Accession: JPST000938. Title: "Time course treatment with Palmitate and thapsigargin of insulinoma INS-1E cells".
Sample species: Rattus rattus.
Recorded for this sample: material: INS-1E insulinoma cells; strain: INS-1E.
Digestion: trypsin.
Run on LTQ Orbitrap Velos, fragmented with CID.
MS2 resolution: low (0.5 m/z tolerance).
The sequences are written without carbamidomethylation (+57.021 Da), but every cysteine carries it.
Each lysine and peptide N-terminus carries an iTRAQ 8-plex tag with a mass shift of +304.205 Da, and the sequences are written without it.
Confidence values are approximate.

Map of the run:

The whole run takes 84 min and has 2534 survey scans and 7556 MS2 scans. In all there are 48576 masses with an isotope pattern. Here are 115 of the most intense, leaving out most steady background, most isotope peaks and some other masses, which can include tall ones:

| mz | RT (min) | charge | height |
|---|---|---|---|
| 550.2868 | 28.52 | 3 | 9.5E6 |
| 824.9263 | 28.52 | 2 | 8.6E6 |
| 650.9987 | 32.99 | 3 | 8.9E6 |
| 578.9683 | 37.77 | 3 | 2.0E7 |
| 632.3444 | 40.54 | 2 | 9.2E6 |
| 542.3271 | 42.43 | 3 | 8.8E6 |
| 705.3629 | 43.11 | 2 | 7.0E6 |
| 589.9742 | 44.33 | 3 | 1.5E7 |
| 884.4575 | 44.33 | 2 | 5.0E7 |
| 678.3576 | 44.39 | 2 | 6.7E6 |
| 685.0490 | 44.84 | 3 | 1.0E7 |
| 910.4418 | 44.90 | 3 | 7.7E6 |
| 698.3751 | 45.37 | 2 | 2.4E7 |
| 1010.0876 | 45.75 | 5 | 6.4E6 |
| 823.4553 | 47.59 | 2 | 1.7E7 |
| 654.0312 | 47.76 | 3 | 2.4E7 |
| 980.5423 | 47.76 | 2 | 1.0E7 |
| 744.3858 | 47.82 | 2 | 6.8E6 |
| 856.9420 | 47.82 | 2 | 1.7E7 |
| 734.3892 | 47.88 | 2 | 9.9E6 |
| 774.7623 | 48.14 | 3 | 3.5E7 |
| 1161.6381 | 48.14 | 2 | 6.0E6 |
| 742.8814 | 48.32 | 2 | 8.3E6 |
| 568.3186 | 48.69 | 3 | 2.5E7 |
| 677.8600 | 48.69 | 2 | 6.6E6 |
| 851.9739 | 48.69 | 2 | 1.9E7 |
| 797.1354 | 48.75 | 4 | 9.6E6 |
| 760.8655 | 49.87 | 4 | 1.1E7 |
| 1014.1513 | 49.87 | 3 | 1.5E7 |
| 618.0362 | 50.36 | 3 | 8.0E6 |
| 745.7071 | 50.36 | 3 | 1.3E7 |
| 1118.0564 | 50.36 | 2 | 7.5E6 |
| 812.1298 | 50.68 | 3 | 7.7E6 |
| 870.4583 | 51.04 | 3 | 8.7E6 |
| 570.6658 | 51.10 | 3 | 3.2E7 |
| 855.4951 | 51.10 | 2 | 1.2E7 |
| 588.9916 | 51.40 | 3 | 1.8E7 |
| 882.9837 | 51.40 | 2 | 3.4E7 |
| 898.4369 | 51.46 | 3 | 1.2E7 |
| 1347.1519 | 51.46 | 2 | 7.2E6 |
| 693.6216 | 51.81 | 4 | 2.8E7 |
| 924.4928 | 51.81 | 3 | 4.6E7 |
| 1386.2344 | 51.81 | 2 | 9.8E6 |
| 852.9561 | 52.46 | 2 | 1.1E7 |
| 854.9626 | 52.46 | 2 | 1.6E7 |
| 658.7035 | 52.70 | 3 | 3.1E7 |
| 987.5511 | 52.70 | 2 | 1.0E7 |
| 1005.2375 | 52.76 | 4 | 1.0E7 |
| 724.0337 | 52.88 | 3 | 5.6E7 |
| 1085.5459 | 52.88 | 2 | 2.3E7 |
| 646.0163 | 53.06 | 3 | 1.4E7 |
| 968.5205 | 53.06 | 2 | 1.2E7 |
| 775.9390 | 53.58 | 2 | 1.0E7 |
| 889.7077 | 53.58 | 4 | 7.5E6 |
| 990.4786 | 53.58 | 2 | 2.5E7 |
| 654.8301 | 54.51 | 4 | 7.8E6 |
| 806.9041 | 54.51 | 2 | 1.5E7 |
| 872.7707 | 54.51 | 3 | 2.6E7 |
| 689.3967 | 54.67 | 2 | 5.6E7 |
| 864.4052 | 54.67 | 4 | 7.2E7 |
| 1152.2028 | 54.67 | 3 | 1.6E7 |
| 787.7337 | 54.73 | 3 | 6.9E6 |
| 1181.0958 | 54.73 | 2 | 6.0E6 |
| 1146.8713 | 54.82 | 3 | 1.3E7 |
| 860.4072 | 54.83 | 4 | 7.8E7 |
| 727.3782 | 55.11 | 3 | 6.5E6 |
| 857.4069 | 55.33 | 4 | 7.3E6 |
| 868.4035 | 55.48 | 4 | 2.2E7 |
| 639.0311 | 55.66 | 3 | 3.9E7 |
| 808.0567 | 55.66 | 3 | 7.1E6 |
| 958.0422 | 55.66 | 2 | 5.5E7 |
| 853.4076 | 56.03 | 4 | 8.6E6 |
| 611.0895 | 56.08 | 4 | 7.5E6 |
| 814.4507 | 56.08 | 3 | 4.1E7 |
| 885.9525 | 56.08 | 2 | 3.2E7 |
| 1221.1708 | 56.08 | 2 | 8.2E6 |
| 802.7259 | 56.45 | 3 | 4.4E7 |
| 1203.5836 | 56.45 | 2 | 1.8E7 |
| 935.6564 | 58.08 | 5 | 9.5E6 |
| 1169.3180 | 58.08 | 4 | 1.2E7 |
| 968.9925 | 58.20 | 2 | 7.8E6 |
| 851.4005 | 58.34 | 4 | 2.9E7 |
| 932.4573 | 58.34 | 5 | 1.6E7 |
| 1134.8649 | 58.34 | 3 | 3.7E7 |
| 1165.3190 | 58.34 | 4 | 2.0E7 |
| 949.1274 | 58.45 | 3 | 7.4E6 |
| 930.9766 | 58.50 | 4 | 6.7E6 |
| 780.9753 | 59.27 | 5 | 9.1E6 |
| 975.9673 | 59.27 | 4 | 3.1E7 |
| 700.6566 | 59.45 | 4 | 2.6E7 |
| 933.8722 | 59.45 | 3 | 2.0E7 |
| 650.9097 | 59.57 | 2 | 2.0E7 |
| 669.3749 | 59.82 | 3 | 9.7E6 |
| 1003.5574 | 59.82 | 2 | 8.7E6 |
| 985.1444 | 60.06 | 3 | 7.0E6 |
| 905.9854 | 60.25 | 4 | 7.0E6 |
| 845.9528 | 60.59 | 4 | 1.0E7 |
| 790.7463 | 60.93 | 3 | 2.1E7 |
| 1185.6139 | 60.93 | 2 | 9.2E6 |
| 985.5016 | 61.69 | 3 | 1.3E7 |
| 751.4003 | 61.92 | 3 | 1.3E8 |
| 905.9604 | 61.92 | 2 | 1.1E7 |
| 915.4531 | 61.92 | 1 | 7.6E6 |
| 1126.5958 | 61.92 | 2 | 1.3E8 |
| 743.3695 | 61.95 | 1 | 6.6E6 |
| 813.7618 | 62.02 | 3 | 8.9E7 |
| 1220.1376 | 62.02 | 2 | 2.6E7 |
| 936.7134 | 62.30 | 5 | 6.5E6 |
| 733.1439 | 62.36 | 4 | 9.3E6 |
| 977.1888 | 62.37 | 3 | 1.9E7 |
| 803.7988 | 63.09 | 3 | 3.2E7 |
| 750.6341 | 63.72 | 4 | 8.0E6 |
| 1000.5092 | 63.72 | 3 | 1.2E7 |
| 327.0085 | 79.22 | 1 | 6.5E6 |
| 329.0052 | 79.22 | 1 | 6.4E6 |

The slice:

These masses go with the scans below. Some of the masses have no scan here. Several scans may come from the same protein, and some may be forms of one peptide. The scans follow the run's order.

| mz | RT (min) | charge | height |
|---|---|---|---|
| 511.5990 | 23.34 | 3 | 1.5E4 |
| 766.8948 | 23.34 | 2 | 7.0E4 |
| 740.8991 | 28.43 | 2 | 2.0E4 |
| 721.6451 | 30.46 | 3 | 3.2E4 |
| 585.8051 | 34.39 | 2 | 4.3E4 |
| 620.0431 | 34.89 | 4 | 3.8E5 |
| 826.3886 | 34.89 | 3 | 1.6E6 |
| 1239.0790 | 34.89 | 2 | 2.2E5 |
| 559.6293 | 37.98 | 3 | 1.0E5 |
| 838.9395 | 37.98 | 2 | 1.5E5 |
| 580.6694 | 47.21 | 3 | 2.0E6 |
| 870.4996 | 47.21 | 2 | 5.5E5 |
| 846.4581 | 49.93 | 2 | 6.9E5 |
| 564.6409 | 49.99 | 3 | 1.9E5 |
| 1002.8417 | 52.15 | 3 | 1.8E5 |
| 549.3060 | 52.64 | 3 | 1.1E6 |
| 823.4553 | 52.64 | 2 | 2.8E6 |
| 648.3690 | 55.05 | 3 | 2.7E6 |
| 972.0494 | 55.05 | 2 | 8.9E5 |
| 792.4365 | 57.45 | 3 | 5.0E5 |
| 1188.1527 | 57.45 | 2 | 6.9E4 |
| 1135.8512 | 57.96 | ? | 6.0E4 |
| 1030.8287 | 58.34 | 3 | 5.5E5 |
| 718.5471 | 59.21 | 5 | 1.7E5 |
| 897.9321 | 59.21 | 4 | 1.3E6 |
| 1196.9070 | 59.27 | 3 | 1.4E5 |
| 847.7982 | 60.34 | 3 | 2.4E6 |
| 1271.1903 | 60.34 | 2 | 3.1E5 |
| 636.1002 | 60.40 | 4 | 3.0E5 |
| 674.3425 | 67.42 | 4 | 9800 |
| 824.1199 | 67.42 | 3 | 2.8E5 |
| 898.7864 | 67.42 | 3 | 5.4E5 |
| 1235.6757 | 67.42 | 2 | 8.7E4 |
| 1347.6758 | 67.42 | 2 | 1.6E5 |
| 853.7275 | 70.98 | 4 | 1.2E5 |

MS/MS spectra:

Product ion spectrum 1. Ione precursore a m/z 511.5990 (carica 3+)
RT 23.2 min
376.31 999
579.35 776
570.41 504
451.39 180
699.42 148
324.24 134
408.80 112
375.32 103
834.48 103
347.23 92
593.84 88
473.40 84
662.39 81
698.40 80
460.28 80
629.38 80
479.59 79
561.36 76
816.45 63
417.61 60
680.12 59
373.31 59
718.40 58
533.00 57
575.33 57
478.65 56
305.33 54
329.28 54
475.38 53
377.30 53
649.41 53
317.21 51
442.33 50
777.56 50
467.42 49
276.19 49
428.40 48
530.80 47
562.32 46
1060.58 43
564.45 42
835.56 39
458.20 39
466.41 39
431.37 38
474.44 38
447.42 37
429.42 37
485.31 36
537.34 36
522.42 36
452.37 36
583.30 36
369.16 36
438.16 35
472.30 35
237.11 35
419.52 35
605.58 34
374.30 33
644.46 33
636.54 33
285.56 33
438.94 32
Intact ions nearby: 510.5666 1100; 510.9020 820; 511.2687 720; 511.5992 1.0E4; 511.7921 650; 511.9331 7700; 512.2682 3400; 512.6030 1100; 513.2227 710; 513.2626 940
Peak identities:
y2 276.19
y3-H2O 329.28
y3 347.23
b1 376.31
b1 13C 377.30
y8-H2O++ 408.80
y4-H2O 442.33
y4 460.28
b2 or y9-H2O++ 473.40
y10++ 530.80
b8++ 537.34
b3 570.41
y5 575.33
y11++ 579.35
b9++ 593.84
b10++ 629.38
y6 662.39
b4 699.42
y8-H2O 816.45
y8 834.48
y8 13C 835.56
y10 1060.58
Match: APPEGDSDLATR 0.99

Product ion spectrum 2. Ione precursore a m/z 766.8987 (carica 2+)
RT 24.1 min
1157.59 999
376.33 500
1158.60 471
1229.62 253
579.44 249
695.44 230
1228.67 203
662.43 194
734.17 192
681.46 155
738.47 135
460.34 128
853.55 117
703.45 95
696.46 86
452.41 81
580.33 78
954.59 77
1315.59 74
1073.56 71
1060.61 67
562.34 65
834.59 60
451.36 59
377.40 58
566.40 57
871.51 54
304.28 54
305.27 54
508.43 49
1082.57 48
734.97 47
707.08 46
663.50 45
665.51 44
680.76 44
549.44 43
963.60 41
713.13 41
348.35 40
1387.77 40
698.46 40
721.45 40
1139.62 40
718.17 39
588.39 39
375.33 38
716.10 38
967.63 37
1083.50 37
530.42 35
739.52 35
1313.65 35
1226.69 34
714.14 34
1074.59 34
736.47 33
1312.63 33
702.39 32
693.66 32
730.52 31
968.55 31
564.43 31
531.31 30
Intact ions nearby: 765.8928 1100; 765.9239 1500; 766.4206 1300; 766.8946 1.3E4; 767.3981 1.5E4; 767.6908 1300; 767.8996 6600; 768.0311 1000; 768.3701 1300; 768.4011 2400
Same neutral mass as scan 1, at another charge. The peaks in common include scan 1's b1, y4, y6, y8, y10 and y11++.
Peak identities:
a1 348.35
b1 376.33
b1 13C 377.40
y4 460.34
y11++ 579.44
y6 662.43
y6 13C 663.50
b4-H2O 681.46
b5-H2O 738.47
b5-H2O 13C 739.52
y8 834.59
b6-H2O 853.55
b6 871.51
y9 963.60
y10 1060.61
b8 1073.56
b8 13C 1074.59
y11-H2O 1139.62
y11 1157.59
y11 13C 1158.60
a10 1229.62
Match: APPEGDSDLATR 0.95

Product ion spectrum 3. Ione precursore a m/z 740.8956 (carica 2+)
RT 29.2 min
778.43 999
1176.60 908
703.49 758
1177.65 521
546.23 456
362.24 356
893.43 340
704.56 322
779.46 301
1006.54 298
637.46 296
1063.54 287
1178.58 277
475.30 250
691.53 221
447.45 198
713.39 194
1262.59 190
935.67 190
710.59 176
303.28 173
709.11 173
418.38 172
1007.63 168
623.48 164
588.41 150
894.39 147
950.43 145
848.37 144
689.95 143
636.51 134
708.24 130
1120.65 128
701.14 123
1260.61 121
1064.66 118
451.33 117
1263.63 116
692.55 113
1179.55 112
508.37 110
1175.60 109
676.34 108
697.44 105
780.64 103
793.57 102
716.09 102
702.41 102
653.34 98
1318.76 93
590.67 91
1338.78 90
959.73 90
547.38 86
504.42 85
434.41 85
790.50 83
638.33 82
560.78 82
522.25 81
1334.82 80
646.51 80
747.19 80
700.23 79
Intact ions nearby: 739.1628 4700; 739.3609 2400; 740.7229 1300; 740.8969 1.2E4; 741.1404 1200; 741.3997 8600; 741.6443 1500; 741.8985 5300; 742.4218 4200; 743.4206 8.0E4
Peak identities:
y2 303.28
b1 362.24
a2 or y8++ 447.45
b2 475.30
b3 588.41
y6 691.53
y6 13C 692.55
b4 703.49
b4 13C 704.56
y7 778.43
y7 13C 779.46
b5 790.50
y8 893.43
y8 13C 894.39
y9 1006.54
y9 13C 1007.63
Match: GIIDSTTGEQR 0.99

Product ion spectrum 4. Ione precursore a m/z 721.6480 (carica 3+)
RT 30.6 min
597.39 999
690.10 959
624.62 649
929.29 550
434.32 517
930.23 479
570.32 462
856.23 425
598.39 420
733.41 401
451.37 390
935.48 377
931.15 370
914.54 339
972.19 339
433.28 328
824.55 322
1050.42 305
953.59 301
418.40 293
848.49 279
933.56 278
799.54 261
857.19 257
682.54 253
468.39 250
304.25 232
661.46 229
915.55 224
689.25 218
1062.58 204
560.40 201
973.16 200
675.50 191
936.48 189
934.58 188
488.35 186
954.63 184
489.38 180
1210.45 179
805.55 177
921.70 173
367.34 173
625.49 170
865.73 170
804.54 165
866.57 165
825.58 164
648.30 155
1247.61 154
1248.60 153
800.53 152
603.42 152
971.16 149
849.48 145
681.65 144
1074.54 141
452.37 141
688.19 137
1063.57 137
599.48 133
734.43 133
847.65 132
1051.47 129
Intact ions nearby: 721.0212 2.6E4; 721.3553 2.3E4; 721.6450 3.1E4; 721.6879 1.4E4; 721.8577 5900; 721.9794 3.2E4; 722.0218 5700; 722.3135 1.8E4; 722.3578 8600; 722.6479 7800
Peak identities:
y2 304.25
y5++ 367.34
y3 433.28
b1 434.32
y7++ 468.39
y4 570.32
b2 597.39
b2 13C 598.39
y10-H2O++ 661.46
a3 682.54
y5 733.41
y5 13C 734.43
b4 824.55
b4 13C 825.58
y6 848.49
y6 13C 849.48
y13++ or b11++ 865.73
b12-H2O++ 921.70
y7 935.48
y7 13C 936.48
b5 953.59
b5 13C 954.63
y8 1050.42
y8 13C 1051.47
y9 1210.45
Match: EYINECDSDYHEER 0.99

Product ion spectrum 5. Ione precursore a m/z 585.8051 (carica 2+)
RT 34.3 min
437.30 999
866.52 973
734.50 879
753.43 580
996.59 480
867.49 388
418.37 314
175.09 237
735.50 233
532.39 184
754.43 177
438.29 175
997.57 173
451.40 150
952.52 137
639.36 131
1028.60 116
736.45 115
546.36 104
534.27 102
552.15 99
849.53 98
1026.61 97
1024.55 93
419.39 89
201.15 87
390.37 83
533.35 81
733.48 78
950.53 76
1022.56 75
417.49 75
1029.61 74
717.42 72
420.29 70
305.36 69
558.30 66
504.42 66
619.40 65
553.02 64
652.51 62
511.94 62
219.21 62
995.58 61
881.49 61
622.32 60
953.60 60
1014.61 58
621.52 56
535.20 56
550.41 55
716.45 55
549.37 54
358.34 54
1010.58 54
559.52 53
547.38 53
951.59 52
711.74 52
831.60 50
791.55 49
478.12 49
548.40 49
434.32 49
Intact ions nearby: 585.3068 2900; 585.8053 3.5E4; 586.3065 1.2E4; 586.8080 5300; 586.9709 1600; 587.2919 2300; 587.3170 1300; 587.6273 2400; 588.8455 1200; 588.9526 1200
Peak identities:
y1 175.09
a1 390.37
b1 418.37
b1 13C 419.39
y3 437.30
y3 13C 438.29
a2 504.42
b2 532.39
b2 13C 533.35
y4-H2O 534.27
b3 619.40
y5-NH3 622.32
y5 639.36
b4-H2O 716.45
b4-NH3 717.42
b4 734.50
b4 13C 735.50
y6 753.43
y6 13C 754.43
b5 881.49
b6 996.59
b6 13C 997.57
Match: LNSDFDR 0.99

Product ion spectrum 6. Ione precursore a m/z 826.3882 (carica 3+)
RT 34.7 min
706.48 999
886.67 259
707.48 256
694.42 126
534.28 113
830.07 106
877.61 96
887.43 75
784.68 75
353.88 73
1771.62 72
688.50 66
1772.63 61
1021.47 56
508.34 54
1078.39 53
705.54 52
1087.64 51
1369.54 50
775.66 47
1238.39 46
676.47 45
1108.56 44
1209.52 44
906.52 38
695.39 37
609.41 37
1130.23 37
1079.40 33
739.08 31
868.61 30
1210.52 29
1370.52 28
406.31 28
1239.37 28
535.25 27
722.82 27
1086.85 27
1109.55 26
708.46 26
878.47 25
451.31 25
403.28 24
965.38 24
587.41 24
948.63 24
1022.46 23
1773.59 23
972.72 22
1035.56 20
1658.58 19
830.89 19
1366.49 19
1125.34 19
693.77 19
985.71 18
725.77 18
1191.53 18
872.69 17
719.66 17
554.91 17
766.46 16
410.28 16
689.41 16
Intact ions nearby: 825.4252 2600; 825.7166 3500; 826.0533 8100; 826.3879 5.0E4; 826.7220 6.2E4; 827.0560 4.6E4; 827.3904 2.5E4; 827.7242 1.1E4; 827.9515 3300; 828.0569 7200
Peak identities:
y4++ 353.88
b1 406.31
y1 451.31
y2 508.34
b2 534.28
b2 13C 535.25
y3 609.41
y4-H2O 688.50
y4-H2O 13C 689.41
b3 694.42
b3 13C 695.39
y4 706.48
y4 13C 707.48
b11++ 830.07
b12-H2O++ 877.61
b12++ 886.67
b5 906.52
y6 948.63
b6 1021.47
b6 13C 1022.46
b8 1209.52
b8 13C 1210.52
b9 1369.54
b9 13C 1370.52
b11 1658.58
b12 1771.62
b12 13C 1772.63
Match: TQCPDDSTCCELPTGK 0.99

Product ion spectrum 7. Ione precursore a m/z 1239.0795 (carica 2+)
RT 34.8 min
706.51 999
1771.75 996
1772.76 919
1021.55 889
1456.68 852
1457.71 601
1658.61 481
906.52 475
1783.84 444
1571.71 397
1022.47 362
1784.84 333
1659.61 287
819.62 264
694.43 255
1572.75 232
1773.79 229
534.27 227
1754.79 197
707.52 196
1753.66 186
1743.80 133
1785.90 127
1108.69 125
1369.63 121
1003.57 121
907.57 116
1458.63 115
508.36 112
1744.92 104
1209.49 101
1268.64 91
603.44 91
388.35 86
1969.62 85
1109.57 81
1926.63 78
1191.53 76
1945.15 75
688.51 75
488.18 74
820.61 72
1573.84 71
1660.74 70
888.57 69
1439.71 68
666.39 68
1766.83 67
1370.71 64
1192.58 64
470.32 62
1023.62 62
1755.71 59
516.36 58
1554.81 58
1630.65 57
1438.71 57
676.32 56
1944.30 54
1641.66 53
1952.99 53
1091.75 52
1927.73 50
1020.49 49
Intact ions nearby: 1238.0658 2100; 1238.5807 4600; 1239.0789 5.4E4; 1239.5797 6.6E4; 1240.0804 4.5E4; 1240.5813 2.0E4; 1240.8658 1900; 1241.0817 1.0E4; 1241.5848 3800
Same neutral mass as scan 6, in a different charge state and at about the same time. The peaks in common include that scan's b5, b6, b8, b9, b11, b12, y2 and y4.
Peak identities:
y2 508.36
b2-H2O 516.36
b2 534.27
a3 666.39
b3-H2O 676.32
y4-H2O 688.51
b3 694.43
y4 706.51
y4 13C 707.52
y5 819.62
y5 13C 820.61
b5-H2O 888.57
b5 906.52
b5 13C 907.57
b6-H2O 1003.57
b6 1021.55
b6 13C 1022.47
y7 1108.69
y7 13C 1109.57
b8-H2O 1191.53
b8 1209.49
y8 1268.64
b9 1369.63
b9 13C 1370.71
y10-H2O 1438.71
y10-NH3 1439.71
y10 1456.68
y10 13C 1457.71
y11-NH3 1554.81
y11 1571.71
y11 13C 1572.75
a11 1630.65
b11-NH3 1641.66
b11 1658.61
b11 13C 1659.61
a12 1743.80
b12-H2O 1753.66
y13-NH3 1766.83
b12 1771.75
b12 13C 1772.76
y13 1783.84
y13 13C 1784.84
b14-NH3 1952.99
Match: TQCPDDSTCCELPTGK 0.99

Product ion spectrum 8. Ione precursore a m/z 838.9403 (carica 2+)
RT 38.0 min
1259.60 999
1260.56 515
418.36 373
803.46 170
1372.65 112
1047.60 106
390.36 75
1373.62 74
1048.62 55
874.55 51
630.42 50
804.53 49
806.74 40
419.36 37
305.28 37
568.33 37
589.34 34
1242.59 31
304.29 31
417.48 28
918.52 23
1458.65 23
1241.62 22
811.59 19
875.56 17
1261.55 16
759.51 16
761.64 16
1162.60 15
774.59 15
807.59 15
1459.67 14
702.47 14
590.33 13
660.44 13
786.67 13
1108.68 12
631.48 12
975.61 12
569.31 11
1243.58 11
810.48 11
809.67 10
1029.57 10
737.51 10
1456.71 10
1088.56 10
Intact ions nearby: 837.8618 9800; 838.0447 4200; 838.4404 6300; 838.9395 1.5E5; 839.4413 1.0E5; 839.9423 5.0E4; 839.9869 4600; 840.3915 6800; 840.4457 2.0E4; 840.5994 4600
Peak identities:
a1 390.36
b1 418.36
b1 13C 419.36
y5 589.34
y5 13C 590.33
b3 630.42
b3 13C 631.48
b4 759.51
y7 803.46
y7 13C 804.53
b5 874.55
b5 13C 875.56
y8 918.52
y9 1047.60
y9 13C 1048.62
y11-H2O 1241.62
y11-NH3 1242.59
y11-NH3 13C 1243.58
y11 1259.60
y11 13C 1260.56
Match: IPDEDTIGTQQR 0.99

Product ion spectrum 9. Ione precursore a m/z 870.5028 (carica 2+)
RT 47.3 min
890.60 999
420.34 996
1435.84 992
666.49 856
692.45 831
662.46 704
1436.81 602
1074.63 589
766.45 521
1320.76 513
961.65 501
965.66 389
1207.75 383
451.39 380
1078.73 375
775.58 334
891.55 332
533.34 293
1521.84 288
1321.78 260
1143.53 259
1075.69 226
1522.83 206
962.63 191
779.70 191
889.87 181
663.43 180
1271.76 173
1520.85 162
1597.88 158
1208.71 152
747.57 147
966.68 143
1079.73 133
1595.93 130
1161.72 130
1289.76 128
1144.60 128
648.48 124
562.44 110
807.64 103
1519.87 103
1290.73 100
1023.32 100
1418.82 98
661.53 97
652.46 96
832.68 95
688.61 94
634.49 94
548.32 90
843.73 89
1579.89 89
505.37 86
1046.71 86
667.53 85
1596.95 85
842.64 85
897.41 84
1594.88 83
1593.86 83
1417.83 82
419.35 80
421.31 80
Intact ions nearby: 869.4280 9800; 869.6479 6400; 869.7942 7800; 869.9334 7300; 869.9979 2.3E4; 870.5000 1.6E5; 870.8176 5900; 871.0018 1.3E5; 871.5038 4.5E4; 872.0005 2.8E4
Peak identities:
b1 420.34
b1 13C 421.31
y1 451.39
a2 505.37
b2 533.34
y2-NH3 562.44
a3 634.49
y3-H2O 648.48
b3 662.46
b3 13C 663.43
y3 666.49
y3 13C 667.53
a4 747.57
b4 775.58
y4 779.70
b5 890.60
b5 13C 891.55
b6 961.65
b6 13C 962.63
y6 965.66
y6 13C 966.68
a7 1046.71
b7 1074.63
b7 13C 1075.69
y7 1078.73
y7 13C 1079.73
b8 1161.72
y8 1207.75
y8 13C 1208.71
b9-H2O 1271.76
b9 1289.76
b9 13C 1290.73
y9 1320.76
y9 13C 1321.78
Match: DIEIDALSQK 0.99

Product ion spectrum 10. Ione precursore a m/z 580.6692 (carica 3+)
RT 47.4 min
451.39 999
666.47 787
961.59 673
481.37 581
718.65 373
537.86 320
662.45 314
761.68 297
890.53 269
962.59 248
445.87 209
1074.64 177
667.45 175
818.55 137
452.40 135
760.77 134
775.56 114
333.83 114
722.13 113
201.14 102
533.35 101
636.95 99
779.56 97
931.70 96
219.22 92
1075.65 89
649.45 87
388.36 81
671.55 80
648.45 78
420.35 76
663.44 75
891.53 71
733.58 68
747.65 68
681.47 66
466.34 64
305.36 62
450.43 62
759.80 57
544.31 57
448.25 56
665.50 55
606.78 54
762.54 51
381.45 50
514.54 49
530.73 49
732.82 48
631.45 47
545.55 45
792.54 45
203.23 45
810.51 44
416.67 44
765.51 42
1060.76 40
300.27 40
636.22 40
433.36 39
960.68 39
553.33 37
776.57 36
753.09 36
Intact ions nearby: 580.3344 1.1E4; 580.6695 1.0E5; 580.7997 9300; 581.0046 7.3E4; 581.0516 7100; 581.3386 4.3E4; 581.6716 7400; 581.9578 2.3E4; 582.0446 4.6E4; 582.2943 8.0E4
The same neutral mass as scan 9, in a different charge state and at about the same time. Shared peaks include scan 9's b3, b4, b5, b6, b7, y1, y3 and y4.
Peak identities:
y3++ 333.83
b4++ 388.36
b1 420.35
y1-H2O 433.36
b5++ 445.87
y1 451.39
y1 13C 452.40
b6++ 481.37
b2 533.35
b7++ 537.86
y3-H2O 648.45
y3-NH3 649.45
b3 662.45
b3 13C 663.44
y3 666.47
y3 13C 667.45
b4 775.56
b4 13C 776.57
y4 779.56
b5 890.53
b5 13C 891.53
b6 961.59
b6 13C 962.59
b7 1074.64
b7 13C 1075.65
Match: DIEIDALSQK 0.99

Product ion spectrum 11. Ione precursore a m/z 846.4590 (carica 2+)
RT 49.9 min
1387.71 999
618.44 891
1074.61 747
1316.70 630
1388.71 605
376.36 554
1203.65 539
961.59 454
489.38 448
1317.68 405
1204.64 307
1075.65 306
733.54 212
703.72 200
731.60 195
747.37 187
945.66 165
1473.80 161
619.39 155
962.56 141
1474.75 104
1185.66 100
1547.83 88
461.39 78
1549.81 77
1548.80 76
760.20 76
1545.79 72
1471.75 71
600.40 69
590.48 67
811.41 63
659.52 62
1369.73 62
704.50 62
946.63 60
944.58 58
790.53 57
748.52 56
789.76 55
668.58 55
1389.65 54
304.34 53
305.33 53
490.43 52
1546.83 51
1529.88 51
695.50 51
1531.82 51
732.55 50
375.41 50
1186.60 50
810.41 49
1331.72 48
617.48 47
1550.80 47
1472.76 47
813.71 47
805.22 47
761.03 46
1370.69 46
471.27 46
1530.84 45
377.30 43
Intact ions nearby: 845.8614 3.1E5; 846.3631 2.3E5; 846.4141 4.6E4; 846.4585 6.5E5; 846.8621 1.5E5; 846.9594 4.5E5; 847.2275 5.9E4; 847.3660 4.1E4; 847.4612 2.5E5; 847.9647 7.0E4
Peak identities:
b1 376.36
b1 13C 377.30
a2 461.39
y4 or b2 489.38
a3 590.48
b3 or y5 618.44
b4 731.60
b4 13C 732.55
y6 747.37
y6 13C 748.52
y8-NH3 944.58
b6 945.66
b6 13C 946.63
y8 961.59
y8 13C 962.56
y9 1074.61
y9 13C 1075.65
b8-H2O or y10-H2O 1185.66
y10 1203.65
y10 13C 1204.64
y11 1316.70
y11 13C 1317.68
b9 1331.72
Match: ALEIDVEEQVSR 0.99

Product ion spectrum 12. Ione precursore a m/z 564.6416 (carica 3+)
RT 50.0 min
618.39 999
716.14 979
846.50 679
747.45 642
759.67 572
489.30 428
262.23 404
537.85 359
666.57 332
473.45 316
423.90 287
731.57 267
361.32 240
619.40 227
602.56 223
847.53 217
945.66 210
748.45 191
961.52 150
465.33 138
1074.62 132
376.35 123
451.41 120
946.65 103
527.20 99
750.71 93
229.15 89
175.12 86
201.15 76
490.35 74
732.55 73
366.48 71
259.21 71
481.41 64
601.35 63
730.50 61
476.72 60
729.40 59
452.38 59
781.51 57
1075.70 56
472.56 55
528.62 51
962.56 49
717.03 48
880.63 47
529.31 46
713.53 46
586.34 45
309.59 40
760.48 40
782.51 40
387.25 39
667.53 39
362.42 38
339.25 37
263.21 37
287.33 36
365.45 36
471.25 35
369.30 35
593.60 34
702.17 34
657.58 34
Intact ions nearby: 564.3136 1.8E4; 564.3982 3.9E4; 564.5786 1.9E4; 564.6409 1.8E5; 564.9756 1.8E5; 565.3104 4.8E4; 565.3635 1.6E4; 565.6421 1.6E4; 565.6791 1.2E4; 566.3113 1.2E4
Same neutral mass as scan 11, in a different charge state and at about the same time. Recurring here: scan 11's b1, b4, b6, y6 and y8.
Peak identities:
y1 175.12
y2 262.23
y3 361.32
y3 13C 362.42
b1 376.35
y7++ 423.90
b6++ 473.45
y8++ 481.41
y4 489.30
y4 13C 490.35
y9++ or b7++ 537.85
y5-NH3 601.35
y10++ or b8++ 602.56
y5 618.39
y5 13C 619.40
b9++ 666.57
b4-H2O 713.53
b10++ 716.14
y6-H2O 729.40
b4 731.57
b4 13C 732.55
y6 747.45
y6 13C 748.45
b11-H2O++ 750.71
b11++ 759.67
y7 846.50
y7 13C 847.53
b6 945.66
b6 13C 946.65
y8 961.52
y8 13C 962.56
y9 or b7 1074.62
Match: ALEIDVEEQVSR 0.99

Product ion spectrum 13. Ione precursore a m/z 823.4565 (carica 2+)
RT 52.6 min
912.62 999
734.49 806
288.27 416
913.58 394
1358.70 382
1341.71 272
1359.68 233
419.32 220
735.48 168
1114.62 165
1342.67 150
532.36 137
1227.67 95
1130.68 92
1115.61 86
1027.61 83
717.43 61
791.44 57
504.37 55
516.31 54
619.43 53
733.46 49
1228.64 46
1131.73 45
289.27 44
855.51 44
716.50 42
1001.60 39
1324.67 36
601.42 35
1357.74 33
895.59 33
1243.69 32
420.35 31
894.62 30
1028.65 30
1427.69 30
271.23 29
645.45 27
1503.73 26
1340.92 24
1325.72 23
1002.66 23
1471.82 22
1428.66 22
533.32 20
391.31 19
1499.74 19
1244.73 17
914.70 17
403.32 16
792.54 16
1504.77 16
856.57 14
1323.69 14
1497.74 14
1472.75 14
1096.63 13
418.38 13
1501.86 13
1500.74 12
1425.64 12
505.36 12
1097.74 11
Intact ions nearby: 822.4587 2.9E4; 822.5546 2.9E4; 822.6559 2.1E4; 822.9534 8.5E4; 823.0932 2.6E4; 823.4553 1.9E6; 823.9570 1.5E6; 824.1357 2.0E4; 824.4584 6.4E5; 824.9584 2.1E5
Peak identities:
y2-NH3 271.23
y2 288.27
a1 391.31
y3 403.32
b1 419.32
b1 13C 420.35
a2 504.37
y4 516.31
b2 532.36
b2 13C 533.32
b3-H2O 601.42
b3 619.43
y5 645.45
b4-H2O 716.50
b4-NH3 717.43
b4 734.49
b4 13C 735.48
b5 791.44
b5 13C 792.54
y7 855.51
y7 13C 856.57
y8-H2O 894.62
y8-NH3 895.59
y8 912.62
y8 13C 913.58
b7 1001.60
b7 13C 1002.66
y9 1027.61
y9 13C 1028.65
y10-H2O 1096.63
y10-H2O 13C 1097.74
y10 1114.62
y10 13C 1115.61
b8 1130.68
b8 13C 1131.73
y11 1227.67
y11 13C 1228.64
b9 1243.69
b9 13C 1244.73
b10-NH3 1341.71
b10-NH3 13C 1342.67
b10 1358.70
b10 13C 1359.68
b11 1471.82
b11 13C 1472.75
Match: NLSDGPLELDLR 0.99

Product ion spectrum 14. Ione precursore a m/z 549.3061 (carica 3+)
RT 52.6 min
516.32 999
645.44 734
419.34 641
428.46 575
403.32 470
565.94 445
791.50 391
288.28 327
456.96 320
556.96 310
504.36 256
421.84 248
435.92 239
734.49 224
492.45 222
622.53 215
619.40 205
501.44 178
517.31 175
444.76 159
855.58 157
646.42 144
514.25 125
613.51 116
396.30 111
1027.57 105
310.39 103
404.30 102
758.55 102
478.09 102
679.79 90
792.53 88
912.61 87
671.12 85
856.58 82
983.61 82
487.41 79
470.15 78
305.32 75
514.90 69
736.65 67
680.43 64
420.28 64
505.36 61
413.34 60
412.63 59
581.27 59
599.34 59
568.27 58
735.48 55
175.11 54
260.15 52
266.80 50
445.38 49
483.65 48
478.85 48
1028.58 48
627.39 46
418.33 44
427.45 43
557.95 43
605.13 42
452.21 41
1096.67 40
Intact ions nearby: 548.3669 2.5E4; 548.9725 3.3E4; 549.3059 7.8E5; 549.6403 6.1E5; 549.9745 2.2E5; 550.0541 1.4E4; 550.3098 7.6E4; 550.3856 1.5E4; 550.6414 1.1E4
The same neutral mass as scan 13, in a different charge state and at about the same time. Recurring here: scan 13's b5, y2, y3, y4, y5, y7, y8 and y9.
Peak identities:
y1 175.11
y2 288.28
b3++ 310.39
b5++ 396.30
y3 403.32
y3 13C 404.30
b1 419.34
b1 13C 420.28
y7++ 428.46
b6-H2O++ 435.92
b6++ 444.76
y8++ 456.96
b7-H2O++ 492.45
b7++ 501.44
a2 504.36
y9++ 514.25
y4 516.32
y4 13C 517.31
b8-H2O++ 556.96
b8++ 565.94
b9-H2O++ 613.51
b3 619.40
b9++ 622.53
y5-H2O 627.39
y5 645.44
y5 13C 646.42
b10-H2O++ 671.12
b10++ 679.79
b4 734.49
b4 13C 735.48
b11++ 736.65
y6 758.55
b5 791.50
b5 13C 792.53
y7 855.58
y7 13C 856.58
y8 912.61
b7-H2O 983.61
y9 1027.57
y9 13C 1028.58
y10-H2O 1096.67
Match: NLSDGPLELDLR 0.99

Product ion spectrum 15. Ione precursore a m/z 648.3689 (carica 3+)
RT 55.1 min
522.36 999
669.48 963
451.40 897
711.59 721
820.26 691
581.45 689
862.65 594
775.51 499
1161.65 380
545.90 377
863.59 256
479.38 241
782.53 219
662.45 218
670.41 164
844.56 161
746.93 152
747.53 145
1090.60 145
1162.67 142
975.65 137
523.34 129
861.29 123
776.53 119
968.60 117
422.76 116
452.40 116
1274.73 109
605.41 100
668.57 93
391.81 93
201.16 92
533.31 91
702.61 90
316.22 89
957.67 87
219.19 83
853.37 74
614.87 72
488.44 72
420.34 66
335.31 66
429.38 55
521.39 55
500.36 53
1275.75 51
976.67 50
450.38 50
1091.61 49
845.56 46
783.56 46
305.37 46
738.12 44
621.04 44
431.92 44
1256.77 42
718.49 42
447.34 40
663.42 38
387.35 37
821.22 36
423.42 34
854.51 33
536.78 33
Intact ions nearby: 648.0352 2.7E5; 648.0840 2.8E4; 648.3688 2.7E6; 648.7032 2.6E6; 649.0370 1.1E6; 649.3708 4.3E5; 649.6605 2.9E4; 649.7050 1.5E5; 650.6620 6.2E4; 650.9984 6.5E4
Peak identities:
y3++ 335.31
y4++ 391.81
b1 420.34
y1 451.40
y1 13C 452.40
b6-H2O++ 479.38
b6++ 488.44
y2 522.36
y2 13C 523.34
b2 533.31
b7-H2O++ 536.78
b7++ 545.90
b8++ 581.45
b3 662.45
b3 13C 663.42
y3 669.48
y3 13C 670.41
b10-H2O++ 702.61
b10++ 711.59
b11-H2O++ 738.12
b11++ 746.93
b4 775.51
b4 13C 776.53
y4 782.53
y4 13C 783.56
b5-H2O 844.56
b5-H2O 13C 845.56
b5 862.65
b5 13C 863.59
b6-H2O 957.67
y6 968.60
b6 975.65
b6 13C 976.67
b7 1090.60
b7 13C 1091.61
b8 1161.65
b8 13C 1162.67
b9-H2O 1256.77
b9 1274.73
b9 13C 1275.75
Match: DLEISIDALM(ox)AK 0.99

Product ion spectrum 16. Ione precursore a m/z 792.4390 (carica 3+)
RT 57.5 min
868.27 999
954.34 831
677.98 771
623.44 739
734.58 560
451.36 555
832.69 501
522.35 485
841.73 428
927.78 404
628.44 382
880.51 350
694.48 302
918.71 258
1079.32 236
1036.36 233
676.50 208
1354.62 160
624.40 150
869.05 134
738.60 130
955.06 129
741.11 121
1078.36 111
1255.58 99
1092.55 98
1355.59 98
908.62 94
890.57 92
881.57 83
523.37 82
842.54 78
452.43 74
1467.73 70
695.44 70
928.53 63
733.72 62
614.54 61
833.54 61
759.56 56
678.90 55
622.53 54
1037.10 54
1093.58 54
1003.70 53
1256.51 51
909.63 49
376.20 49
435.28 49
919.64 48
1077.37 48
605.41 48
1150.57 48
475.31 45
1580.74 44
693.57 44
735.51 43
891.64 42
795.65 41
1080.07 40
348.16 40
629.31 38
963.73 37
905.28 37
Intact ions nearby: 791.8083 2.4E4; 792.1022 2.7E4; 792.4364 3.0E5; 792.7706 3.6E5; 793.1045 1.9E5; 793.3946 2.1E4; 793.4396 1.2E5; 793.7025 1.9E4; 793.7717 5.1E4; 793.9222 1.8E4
Peak identities:
y1 451.36
y1 13C 452.43
y2 522.35
y2 13C 523.37
y3-H2O 605.41
y3 623.44
y3 13C 624.40
b8++ 628.44
y4-H2O 676.50
b9++ 677.98
y4 694.48
y4 13C 695.44
b10++ 734.58
y5 795.65
b12-H2O++ 832.69
b12++ 841.73
b13-H2O++ 868.27
b5 880.51
b5 13C 881.57
y6-H2O 890.57
y6 908.62
y6 13C 909.63
b14-H2O++ 918.71
b14++ 927.78
b15-H2O++ 954.34
y7-H2O 1003.70
b7 1092.55
b7 13C 1093.58
b8 1255.58
b8 13C 1256.51
b9 1354.62
b9 13C 1355.59
b10 1467.73
b11 1580.74
Match: DAM(ox)ELPDYVLLTATAK 0.99

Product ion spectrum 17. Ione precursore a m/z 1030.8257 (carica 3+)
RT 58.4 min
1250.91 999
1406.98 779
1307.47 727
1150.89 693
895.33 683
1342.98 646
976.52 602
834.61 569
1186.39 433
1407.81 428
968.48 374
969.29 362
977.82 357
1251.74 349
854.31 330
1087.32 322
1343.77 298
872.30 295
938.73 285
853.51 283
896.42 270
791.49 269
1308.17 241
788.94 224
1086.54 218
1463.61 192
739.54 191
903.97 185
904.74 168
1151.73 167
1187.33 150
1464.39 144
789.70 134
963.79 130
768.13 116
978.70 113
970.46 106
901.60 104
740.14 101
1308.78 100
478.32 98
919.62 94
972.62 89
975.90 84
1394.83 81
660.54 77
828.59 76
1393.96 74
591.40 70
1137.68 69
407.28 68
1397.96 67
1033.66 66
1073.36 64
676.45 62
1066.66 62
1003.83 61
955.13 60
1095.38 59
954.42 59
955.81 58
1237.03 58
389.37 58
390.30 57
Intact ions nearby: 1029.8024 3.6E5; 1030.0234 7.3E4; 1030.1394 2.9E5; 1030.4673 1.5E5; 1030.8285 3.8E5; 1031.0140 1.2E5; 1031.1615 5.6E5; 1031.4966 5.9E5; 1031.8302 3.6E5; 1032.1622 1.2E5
Peak identities:
y3 407.28
y4 478.32
y5 591.40
b3 660.54
b10++ 739.54
b11++ 788.94
y7 791.49
b12++ 853.51
y22+++ 854.31
b13++ 903.97
y8 919.62
b14-H2O++ 968.48
b23+++ 975.90
b14++ 977.82
b6 1033.66
y9 1066.66
b16++ 1086.54
y10 1137.68
b17++ 1150.89
b18++ 1186.39
b19++ 1250.91
b20++ 1307.47
b21++ 1342.98
b22++ 1406.98
b23++ 1463.61
Match: PEEVHHGEEEVETFAFQAEIAQLM(ox) 0.99

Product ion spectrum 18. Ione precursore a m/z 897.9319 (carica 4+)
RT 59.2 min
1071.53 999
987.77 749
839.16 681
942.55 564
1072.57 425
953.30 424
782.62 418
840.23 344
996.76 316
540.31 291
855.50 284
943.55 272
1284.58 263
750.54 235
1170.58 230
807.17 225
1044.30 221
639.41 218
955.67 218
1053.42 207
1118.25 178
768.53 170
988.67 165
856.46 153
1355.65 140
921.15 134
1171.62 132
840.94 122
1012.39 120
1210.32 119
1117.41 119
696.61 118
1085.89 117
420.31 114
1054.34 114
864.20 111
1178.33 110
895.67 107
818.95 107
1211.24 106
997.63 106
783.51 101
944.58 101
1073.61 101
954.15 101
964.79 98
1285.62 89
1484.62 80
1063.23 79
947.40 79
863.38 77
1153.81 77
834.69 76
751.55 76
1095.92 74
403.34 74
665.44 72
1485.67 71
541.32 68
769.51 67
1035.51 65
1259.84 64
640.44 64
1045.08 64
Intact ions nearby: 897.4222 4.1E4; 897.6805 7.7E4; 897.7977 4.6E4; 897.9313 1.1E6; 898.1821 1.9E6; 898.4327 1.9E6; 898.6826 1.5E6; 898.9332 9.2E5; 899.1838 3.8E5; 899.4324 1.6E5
Peak identities:
y3 403.34
b1 420.31
y4 540.31
y4 13C 541.32
y5 639.41
y5 13C 640.44
b9++ 696.61
y6 768.53
y6 13C 769.51
b11++ 782.62
b12++ 839.16
y7 855.50
y7 13C 856.46
b13++ 895.67
y8 942.55
y8 13C 943.55
b14++ 953.30
b15-H2O++ 987.77
b15++ 996.76
b16++ or y9-H2O 1053.42
y9 1071.53
y9 13C 1072.57
b27+++ 1095.92
b17++ 1117.41
y10 1170.58
y10 13C 1171.62
b19++ 1210.32
b20++ 1259.84
y11 1284.58
y11 13C 1285.62
y12 1355.65
y13 1484.62
y13 13C 1485.67
Match: DLAM(ox)M(ox)IHDQGDLIDSIEANVESSEVHVER 0.99

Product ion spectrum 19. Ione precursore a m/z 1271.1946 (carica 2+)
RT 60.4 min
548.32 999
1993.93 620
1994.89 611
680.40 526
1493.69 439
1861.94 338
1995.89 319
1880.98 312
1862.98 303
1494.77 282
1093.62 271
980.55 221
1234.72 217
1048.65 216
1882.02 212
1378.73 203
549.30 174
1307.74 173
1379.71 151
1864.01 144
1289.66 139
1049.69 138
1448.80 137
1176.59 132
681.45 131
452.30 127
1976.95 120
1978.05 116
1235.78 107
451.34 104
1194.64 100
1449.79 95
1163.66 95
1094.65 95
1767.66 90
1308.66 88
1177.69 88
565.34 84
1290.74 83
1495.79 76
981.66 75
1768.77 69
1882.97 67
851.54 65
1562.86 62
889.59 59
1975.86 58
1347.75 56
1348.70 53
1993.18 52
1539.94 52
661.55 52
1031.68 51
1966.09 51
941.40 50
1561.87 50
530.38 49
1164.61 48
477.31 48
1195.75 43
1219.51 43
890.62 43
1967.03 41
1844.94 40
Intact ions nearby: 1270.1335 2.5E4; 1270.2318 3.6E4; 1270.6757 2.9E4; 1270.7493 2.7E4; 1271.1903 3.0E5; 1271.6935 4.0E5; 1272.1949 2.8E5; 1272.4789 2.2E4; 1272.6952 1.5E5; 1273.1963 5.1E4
Peak identities:
y1 451.34
b1 452.30
y2-H2O 530.38
y2 548.32
y2 13C 549.30
b2 565.34
y3 661.55
b3 680.40
b3 13C 681.45
b5 851.54
b6 980.55
b6 13C 981.66
y6-NH3 1031.68
y6 1048.65
y6 13C 1049.69
b7 1093.62
b7 13C 1094.65
y7 1163.66
y7 13C 1164.61
b8-H2O 1176.59
b8-H2O 13C 1177.69
b8 1194.64
b8 13C 1195.75
y8 1234.72
y8 13C 1235.78
b9-H2O 1289.66
b9 1307.74
b9 13C 1308.66
y9 1347.75
y9 13C 1348.70
b10 1378.73
b10 13C 1379.71
y10 1448.80
y10 13C 1449.79
b11 1493.69
b11 13C 1494.77
y11 1561.87
y14-NH3 1844.94
y14 1861.94
y14 13C 1862.98
b14 1880.98
b14 13C 1882.02
a15 1966.09
y15 1976.95
y15 13C 1978.05
b15 1993.93
b15 13C 1994.89
Match: FLDGNELTLADCNLLPK 0.99

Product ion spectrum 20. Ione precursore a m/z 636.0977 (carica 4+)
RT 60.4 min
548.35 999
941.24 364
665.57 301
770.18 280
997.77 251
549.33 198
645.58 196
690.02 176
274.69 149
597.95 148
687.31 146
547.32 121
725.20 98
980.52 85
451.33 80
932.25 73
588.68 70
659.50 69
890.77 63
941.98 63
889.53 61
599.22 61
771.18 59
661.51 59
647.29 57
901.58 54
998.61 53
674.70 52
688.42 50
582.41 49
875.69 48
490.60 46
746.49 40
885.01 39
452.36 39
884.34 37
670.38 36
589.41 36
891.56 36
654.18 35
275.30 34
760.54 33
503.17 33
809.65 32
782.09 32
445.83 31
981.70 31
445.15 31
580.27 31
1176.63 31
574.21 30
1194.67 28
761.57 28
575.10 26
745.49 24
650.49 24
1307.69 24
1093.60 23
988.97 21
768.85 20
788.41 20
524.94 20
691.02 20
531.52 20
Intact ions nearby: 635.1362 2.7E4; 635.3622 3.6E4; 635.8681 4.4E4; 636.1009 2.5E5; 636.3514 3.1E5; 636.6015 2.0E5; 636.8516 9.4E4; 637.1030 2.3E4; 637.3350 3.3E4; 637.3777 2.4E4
The same neutral mass as scan 19, at another charge and at about the same time. Recurring here: scan 19's b6, b7, b8, b9, y1, y2 and y3.
Peak identities:
y2++ 274.69
y1 451.33
b2-H2O or b7++ 547.32
y2 548.35
y2 13C 549.33
b8++ 597.95
b9-H2O++ 645.58
y3 661.51
y9-H2O++ 665.57
b10++ 690.02
y10++ 725.20
b14++ 941.24
b6 980.52
b6 13C 981.70
b15++ 997.77
b7 1093.60
b8-H2O 1176.63
b8 1194.67
b9 1307.69
Match: FLDGNELTLADCNLLPK 0.99

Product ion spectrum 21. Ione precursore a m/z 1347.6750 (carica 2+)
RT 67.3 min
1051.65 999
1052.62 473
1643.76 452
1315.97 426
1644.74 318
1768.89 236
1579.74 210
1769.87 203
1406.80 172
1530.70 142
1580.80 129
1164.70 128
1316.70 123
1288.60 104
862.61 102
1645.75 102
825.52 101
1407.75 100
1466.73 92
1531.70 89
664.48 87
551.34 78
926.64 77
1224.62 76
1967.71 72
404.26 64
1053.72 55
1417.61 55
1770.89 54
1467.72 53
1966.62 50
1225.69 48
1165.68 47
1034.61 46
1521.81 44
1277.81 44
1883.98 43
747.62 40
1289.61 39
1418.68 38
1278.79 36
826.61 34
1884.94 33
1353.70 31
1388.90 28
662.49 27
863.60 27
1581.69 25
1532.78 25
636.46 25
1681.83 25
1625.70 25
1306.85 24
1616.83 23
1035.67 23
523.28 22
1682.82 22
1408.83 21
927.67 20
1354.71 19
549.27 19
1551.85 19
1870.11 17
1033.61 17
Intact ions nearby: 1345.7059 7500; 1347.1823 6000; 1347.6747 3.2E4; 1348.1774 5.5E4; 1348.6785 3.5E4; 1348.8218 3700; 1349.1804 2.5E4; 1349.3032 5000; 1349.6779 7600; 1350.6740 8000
Peak identities:
b1 404.26
a2 523.28
y4 549.27
b2 551.34
a3 636.46
y5 662.49
b3 664.48
y6 825.52
y6 13C 826.61
b5 926.64
b5 13C 927.67
y8-H2O 1033.61
y8-NH3 1034.61
y8-NH3 13C 1035.67
y8 1051.65
y8 13C 1052.62
y9 1164.70
y9 13C 1165.68
y10 1277.81
y10 13C 1278.79
b8 1288.60
b8 13C 1289.61
y11-H2O 1388.90
y11 1406.80
y11 13C 1407.75
b9 1417.61
b9 13C 1418.68
y12 1521.81
b10 1530.70
b10 13C 1531.70
b11-H2O 1625.70
b11 1643.76
b11 13C 1644.74
y13 1681.83
y13 13C 1682.82
y14 1768.89
y14 13C 1769.87
y15 1883.98
y15 13C 1884.94
Match: VFIM(ox)DSCDELIPEYLNFIR 0.99

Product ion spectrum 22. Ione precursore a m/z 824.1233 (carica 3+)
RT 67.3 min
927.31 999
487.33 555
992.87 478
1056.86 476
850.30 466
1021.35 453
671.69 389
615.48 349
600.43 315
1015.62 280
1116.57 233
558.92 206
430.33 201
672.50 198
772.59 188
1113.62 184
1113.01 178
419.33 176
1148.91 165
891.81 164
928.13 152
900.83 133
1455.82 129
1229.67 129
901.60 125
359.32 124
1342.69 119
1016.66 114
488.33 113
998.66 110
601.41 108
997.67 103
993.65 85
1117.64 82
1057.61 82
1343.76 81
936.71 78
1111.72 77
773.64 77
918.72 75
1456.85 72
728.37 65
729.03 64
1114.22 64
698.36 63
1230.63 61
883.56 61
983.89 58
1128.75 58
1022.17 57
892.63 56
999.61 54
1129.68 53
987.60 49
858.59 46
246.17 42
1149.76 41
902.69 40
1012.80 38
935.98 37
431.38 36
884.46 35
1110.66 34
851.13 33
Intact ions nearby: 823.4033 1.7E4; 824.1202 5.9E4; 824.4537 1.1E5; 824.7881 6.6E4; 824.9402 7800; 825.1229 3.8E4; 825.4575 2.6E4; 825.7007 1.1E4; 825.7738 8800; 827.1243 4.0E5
Peak identities:
y2 246.17
y3 359.32
b1 419.33
y4 430.33
y4 13C 431.38
y5 487.33
b7++ 558.92
y6 600.43
y6 13C 601.41
b8++ 615.48
y7 or b9++ 671.69
y8 772.59
y8 13C 773.64
b12++ 850.30
b5 858.59
y9-H2O 883.56
y9-H2O 13C 884.46
b13-H2O++ 891.81
b13++ 900.83
y9 901.60
y9 13C 902.69
b14-H2O++ 927.31
b14++ 935.98
b6 987.60
b15++ 992.87
y10 1015.62
y10 13C 1016.66
b16++ 1021.35
b17++ 1056.86
y11-H2O 1110.66
y11-NH3 1111.72
b18++ 1113.01
b7 1116.57
b7 13C 1117.64
y11 1128.75
b19++ 1148.91
b8 1229.67
b8 13C 1230.63
b9 1342.69
b9 13C 1343.76
b10 1455.82
b10 13C 1456.85
Match: NPDNLEELLLNETALGALAR 0.90

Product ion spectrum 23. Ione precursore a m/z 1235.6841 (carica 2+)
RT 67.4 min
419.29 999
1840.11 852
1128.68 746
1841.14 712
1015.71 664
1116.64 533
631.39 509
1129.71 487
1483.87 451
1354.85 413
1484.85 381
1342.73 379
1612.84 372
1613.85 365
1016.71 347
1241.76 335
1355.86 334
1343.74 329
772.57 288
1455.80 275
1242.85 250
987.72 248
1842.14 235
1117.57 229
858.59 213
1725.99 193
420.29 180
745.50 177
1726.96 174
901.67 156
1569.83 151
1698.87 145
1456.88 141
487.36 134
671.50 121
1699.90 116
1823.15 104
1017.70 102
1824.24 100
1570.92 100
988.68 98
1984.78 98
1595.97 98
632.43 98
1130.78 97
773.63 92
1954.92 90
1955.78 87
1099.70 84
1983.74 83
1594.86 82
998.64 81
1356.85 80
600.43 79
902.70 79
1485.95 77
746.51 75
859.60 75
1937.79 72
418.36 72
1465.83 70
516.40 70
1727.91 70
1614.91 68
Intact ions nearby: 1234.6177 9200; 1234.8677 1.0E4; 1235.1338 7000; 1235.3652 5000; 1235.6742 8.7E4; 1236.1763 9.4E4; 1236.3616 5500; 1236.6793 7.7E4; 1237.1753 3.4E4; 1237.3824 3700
The same neutral mass as scan 22, at another charge and at about the same time. Shared peaks include that scan's b9, b10, y5, y6, y8, y9, y10 and y11.
Peak identities:
b1 419.29
b1 13C 420.29
y5 487.36
b2 516.40
y6 600.43
b3 631.39
b3 13C 632.43
y7 671.50
b4 745.50
b4 13C 746.51
y8 772.57
y8 13C 773.63
b5 858.59
b5 13C 859.60
y9 901.67
y9 13C 902.70
b6 987.72
b6 13C 988.68
y10-NH3 998.64
y10 1015.71
y10 13C 1016.71
b7-NH3 1099.70
b7 1116.64
b7 13C 1117.57
y11 1128.68
y11 13C 1129.71
y12 1241.76
y12 13C 1242.85
b9 1342.73
b9 13C 1343.74
y13 1354.85
y13 13C 1355.86
b10 1455.80
b10 13C 1456.88
y14-H2O 1465.83
y14 1483.87
y14 13C 1484.85
b11 1569.83
b11 13C 1570.92
y15-H2O 1594.86
y15-NH3 1595.97
y15 1612.84
y15 13C 1613.85
b12 1698.87
b12 13C 1699.90
y16 1725.99
y16 13C 1726.96
y17 1840.11
y17 13C 1841.14
Match: NPDNLEELLLNETALGALAR 0.90

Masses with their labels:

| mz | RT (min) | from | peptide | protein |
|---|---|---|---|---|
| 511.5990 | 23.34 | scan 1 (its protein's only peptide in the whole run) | APPEGDSDLATR | Nbeal2 (rests on one peptide) |
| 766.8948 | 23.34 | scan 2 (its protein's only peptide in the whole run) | APPEGDSDLATR | Nbeal2 (rests on one peptide) |
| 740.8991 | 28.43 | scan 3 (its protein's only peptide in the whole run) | GIIDSTTGEQR | Atp2b3 (rests on one peptide) |
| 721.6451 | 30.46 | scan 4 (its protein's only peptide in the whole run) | EYINECDSDYHEER | Usp9x (rests on one peptide) |
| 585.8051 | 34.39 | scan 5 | LNSDFDR | Me1 |
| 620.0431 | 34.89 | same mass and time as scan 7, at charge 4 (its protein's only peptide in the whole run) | TQCPDDSTCCELPTGK | Grn (rests on one peptide) |
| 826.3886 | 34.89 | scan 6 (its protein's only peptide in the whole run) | TQCPDDSTCCELPTGK | Grn (rests on one peptide) |
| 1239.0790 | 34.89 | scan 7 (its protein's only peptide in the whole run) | TQCPDDSTCCELPTGK | Grn (rests on one peptide) |
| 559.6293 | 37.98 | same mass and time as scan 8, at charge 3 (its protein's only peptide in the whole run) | IPDEDTIGTQQR | R3hdm1 (rests on one peptide) |
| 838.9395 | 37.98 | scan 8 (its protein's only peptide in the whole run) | IPDEDTIGTQQR | R3hdm1 (rests on one peptide) |
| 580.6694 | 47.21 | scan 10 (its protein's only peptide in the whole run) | DIEIDALSQK | Trip11 (rests on one peptide) |
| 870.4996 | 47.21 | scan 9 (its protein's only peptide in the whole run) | DIEIDALSQK | Trip11 (rests on one peptide) |
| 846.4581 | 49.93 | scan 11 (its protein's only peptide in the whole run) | ALEIDVEEQVSR | Akap9 (rests on one peptide) |
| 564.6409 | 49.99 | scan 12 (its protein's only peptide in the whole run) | ALEIDVEEQVSR | Akap9 (rests on one peptide) |
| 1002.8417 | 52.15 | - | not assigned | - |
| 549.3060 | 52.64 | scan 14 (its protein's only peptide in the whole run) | NLSDGPLELDLR | Syne2 (rests on one peptide) |
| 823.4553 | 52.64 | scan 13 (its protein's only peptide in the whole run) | NLSDGPLELDLR | Syne2 (rests on one peptide) |
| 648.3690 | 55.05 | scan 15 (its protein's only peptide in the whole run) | DLEISIDALM(ox)AK | Myo6 (rests on one peptide) |
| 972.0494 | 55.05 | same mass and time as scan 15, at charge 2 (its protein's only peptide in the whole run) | DLEISIDALM(ox)AK | Myo6 (rests on one peptide) |
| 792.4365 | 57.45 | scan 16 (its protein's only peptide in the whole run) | DAM(ox)ELPDYVLLTATAK | Ppfibp1 (rests on one peptide) |
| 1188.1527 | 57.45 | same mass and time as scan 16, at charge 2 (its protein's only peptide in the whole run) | DAM(ox)ELPDYVLLTATAK | Ppfibp1 (rests on one peptide) |
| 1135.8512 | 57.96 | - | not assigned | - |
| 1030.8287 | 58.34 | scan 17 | PEEVHHGEEEVETFAFQAEIAQLM(ox) | Hsp90ab1 |
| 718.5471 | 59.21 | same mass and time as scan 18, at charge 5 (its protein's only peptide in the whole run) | DLAM(ox)M(ox)IHDQGDLIDSIEANVESSEVHVER | Stx12 (rests on one peptide) |
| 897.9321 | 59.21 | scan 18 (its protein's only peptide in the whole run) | DLAM(ox)M(ox)IHDQGDLIDSIEANVESSEVHVER | Stx12 (rests on one peptide) |
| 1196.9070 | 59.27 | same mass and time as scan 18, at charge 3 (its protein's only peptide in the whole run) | DLAM(ox)M(ox)IHDQGDLIDSIEANVESSEVHVER | Stx12 (rests on one peptide) |
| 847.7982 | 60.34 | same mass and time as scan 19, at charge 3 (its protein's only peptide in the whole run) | FLDGNELTLADCNLLPK | Clic1 (rests on one peptide) |
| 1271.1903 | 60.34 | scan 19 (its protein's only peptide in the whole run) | FLDGNELTLADCNLLPK | Clic1 (rests on one peptide) |
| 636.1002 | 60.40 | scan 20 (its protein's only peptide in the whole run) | FLDGNELTLADCNLLPK | Clic1 (rests on one peptide) |
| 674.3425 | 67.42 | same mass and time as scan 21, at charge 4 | VFIM(ox)DSCDELIPEYLNFIR | Hsp90ab1 |
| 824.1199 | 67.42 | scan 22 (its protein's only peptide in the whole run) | NPDNLEELLLNETALGALAR | Kifap3 (rests on one peptide) |
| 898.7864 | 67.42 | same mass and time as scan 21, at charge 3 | VFIM(ox)DSCDELIPEYLNFIR | Hsp90ab1 |
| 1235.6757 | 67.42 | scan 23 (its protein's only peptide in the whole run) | NPDNLEELLLNETALGALAR | Kifap3 (rests on one peptide) |
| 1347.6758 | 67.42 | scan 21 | VFIM(ox)DSCDELIPEYLNFIR | Hsp90ab1 |
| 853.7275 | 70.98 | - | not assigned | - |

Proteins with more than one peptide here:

- Scans 17 and 21: 2 peptides of Heat shock protein HSP 90-beta (Hsp90ab1, P34058, Rattus norvegicus). These scans cover residues 2-25 and 360-378 of its 724 residues.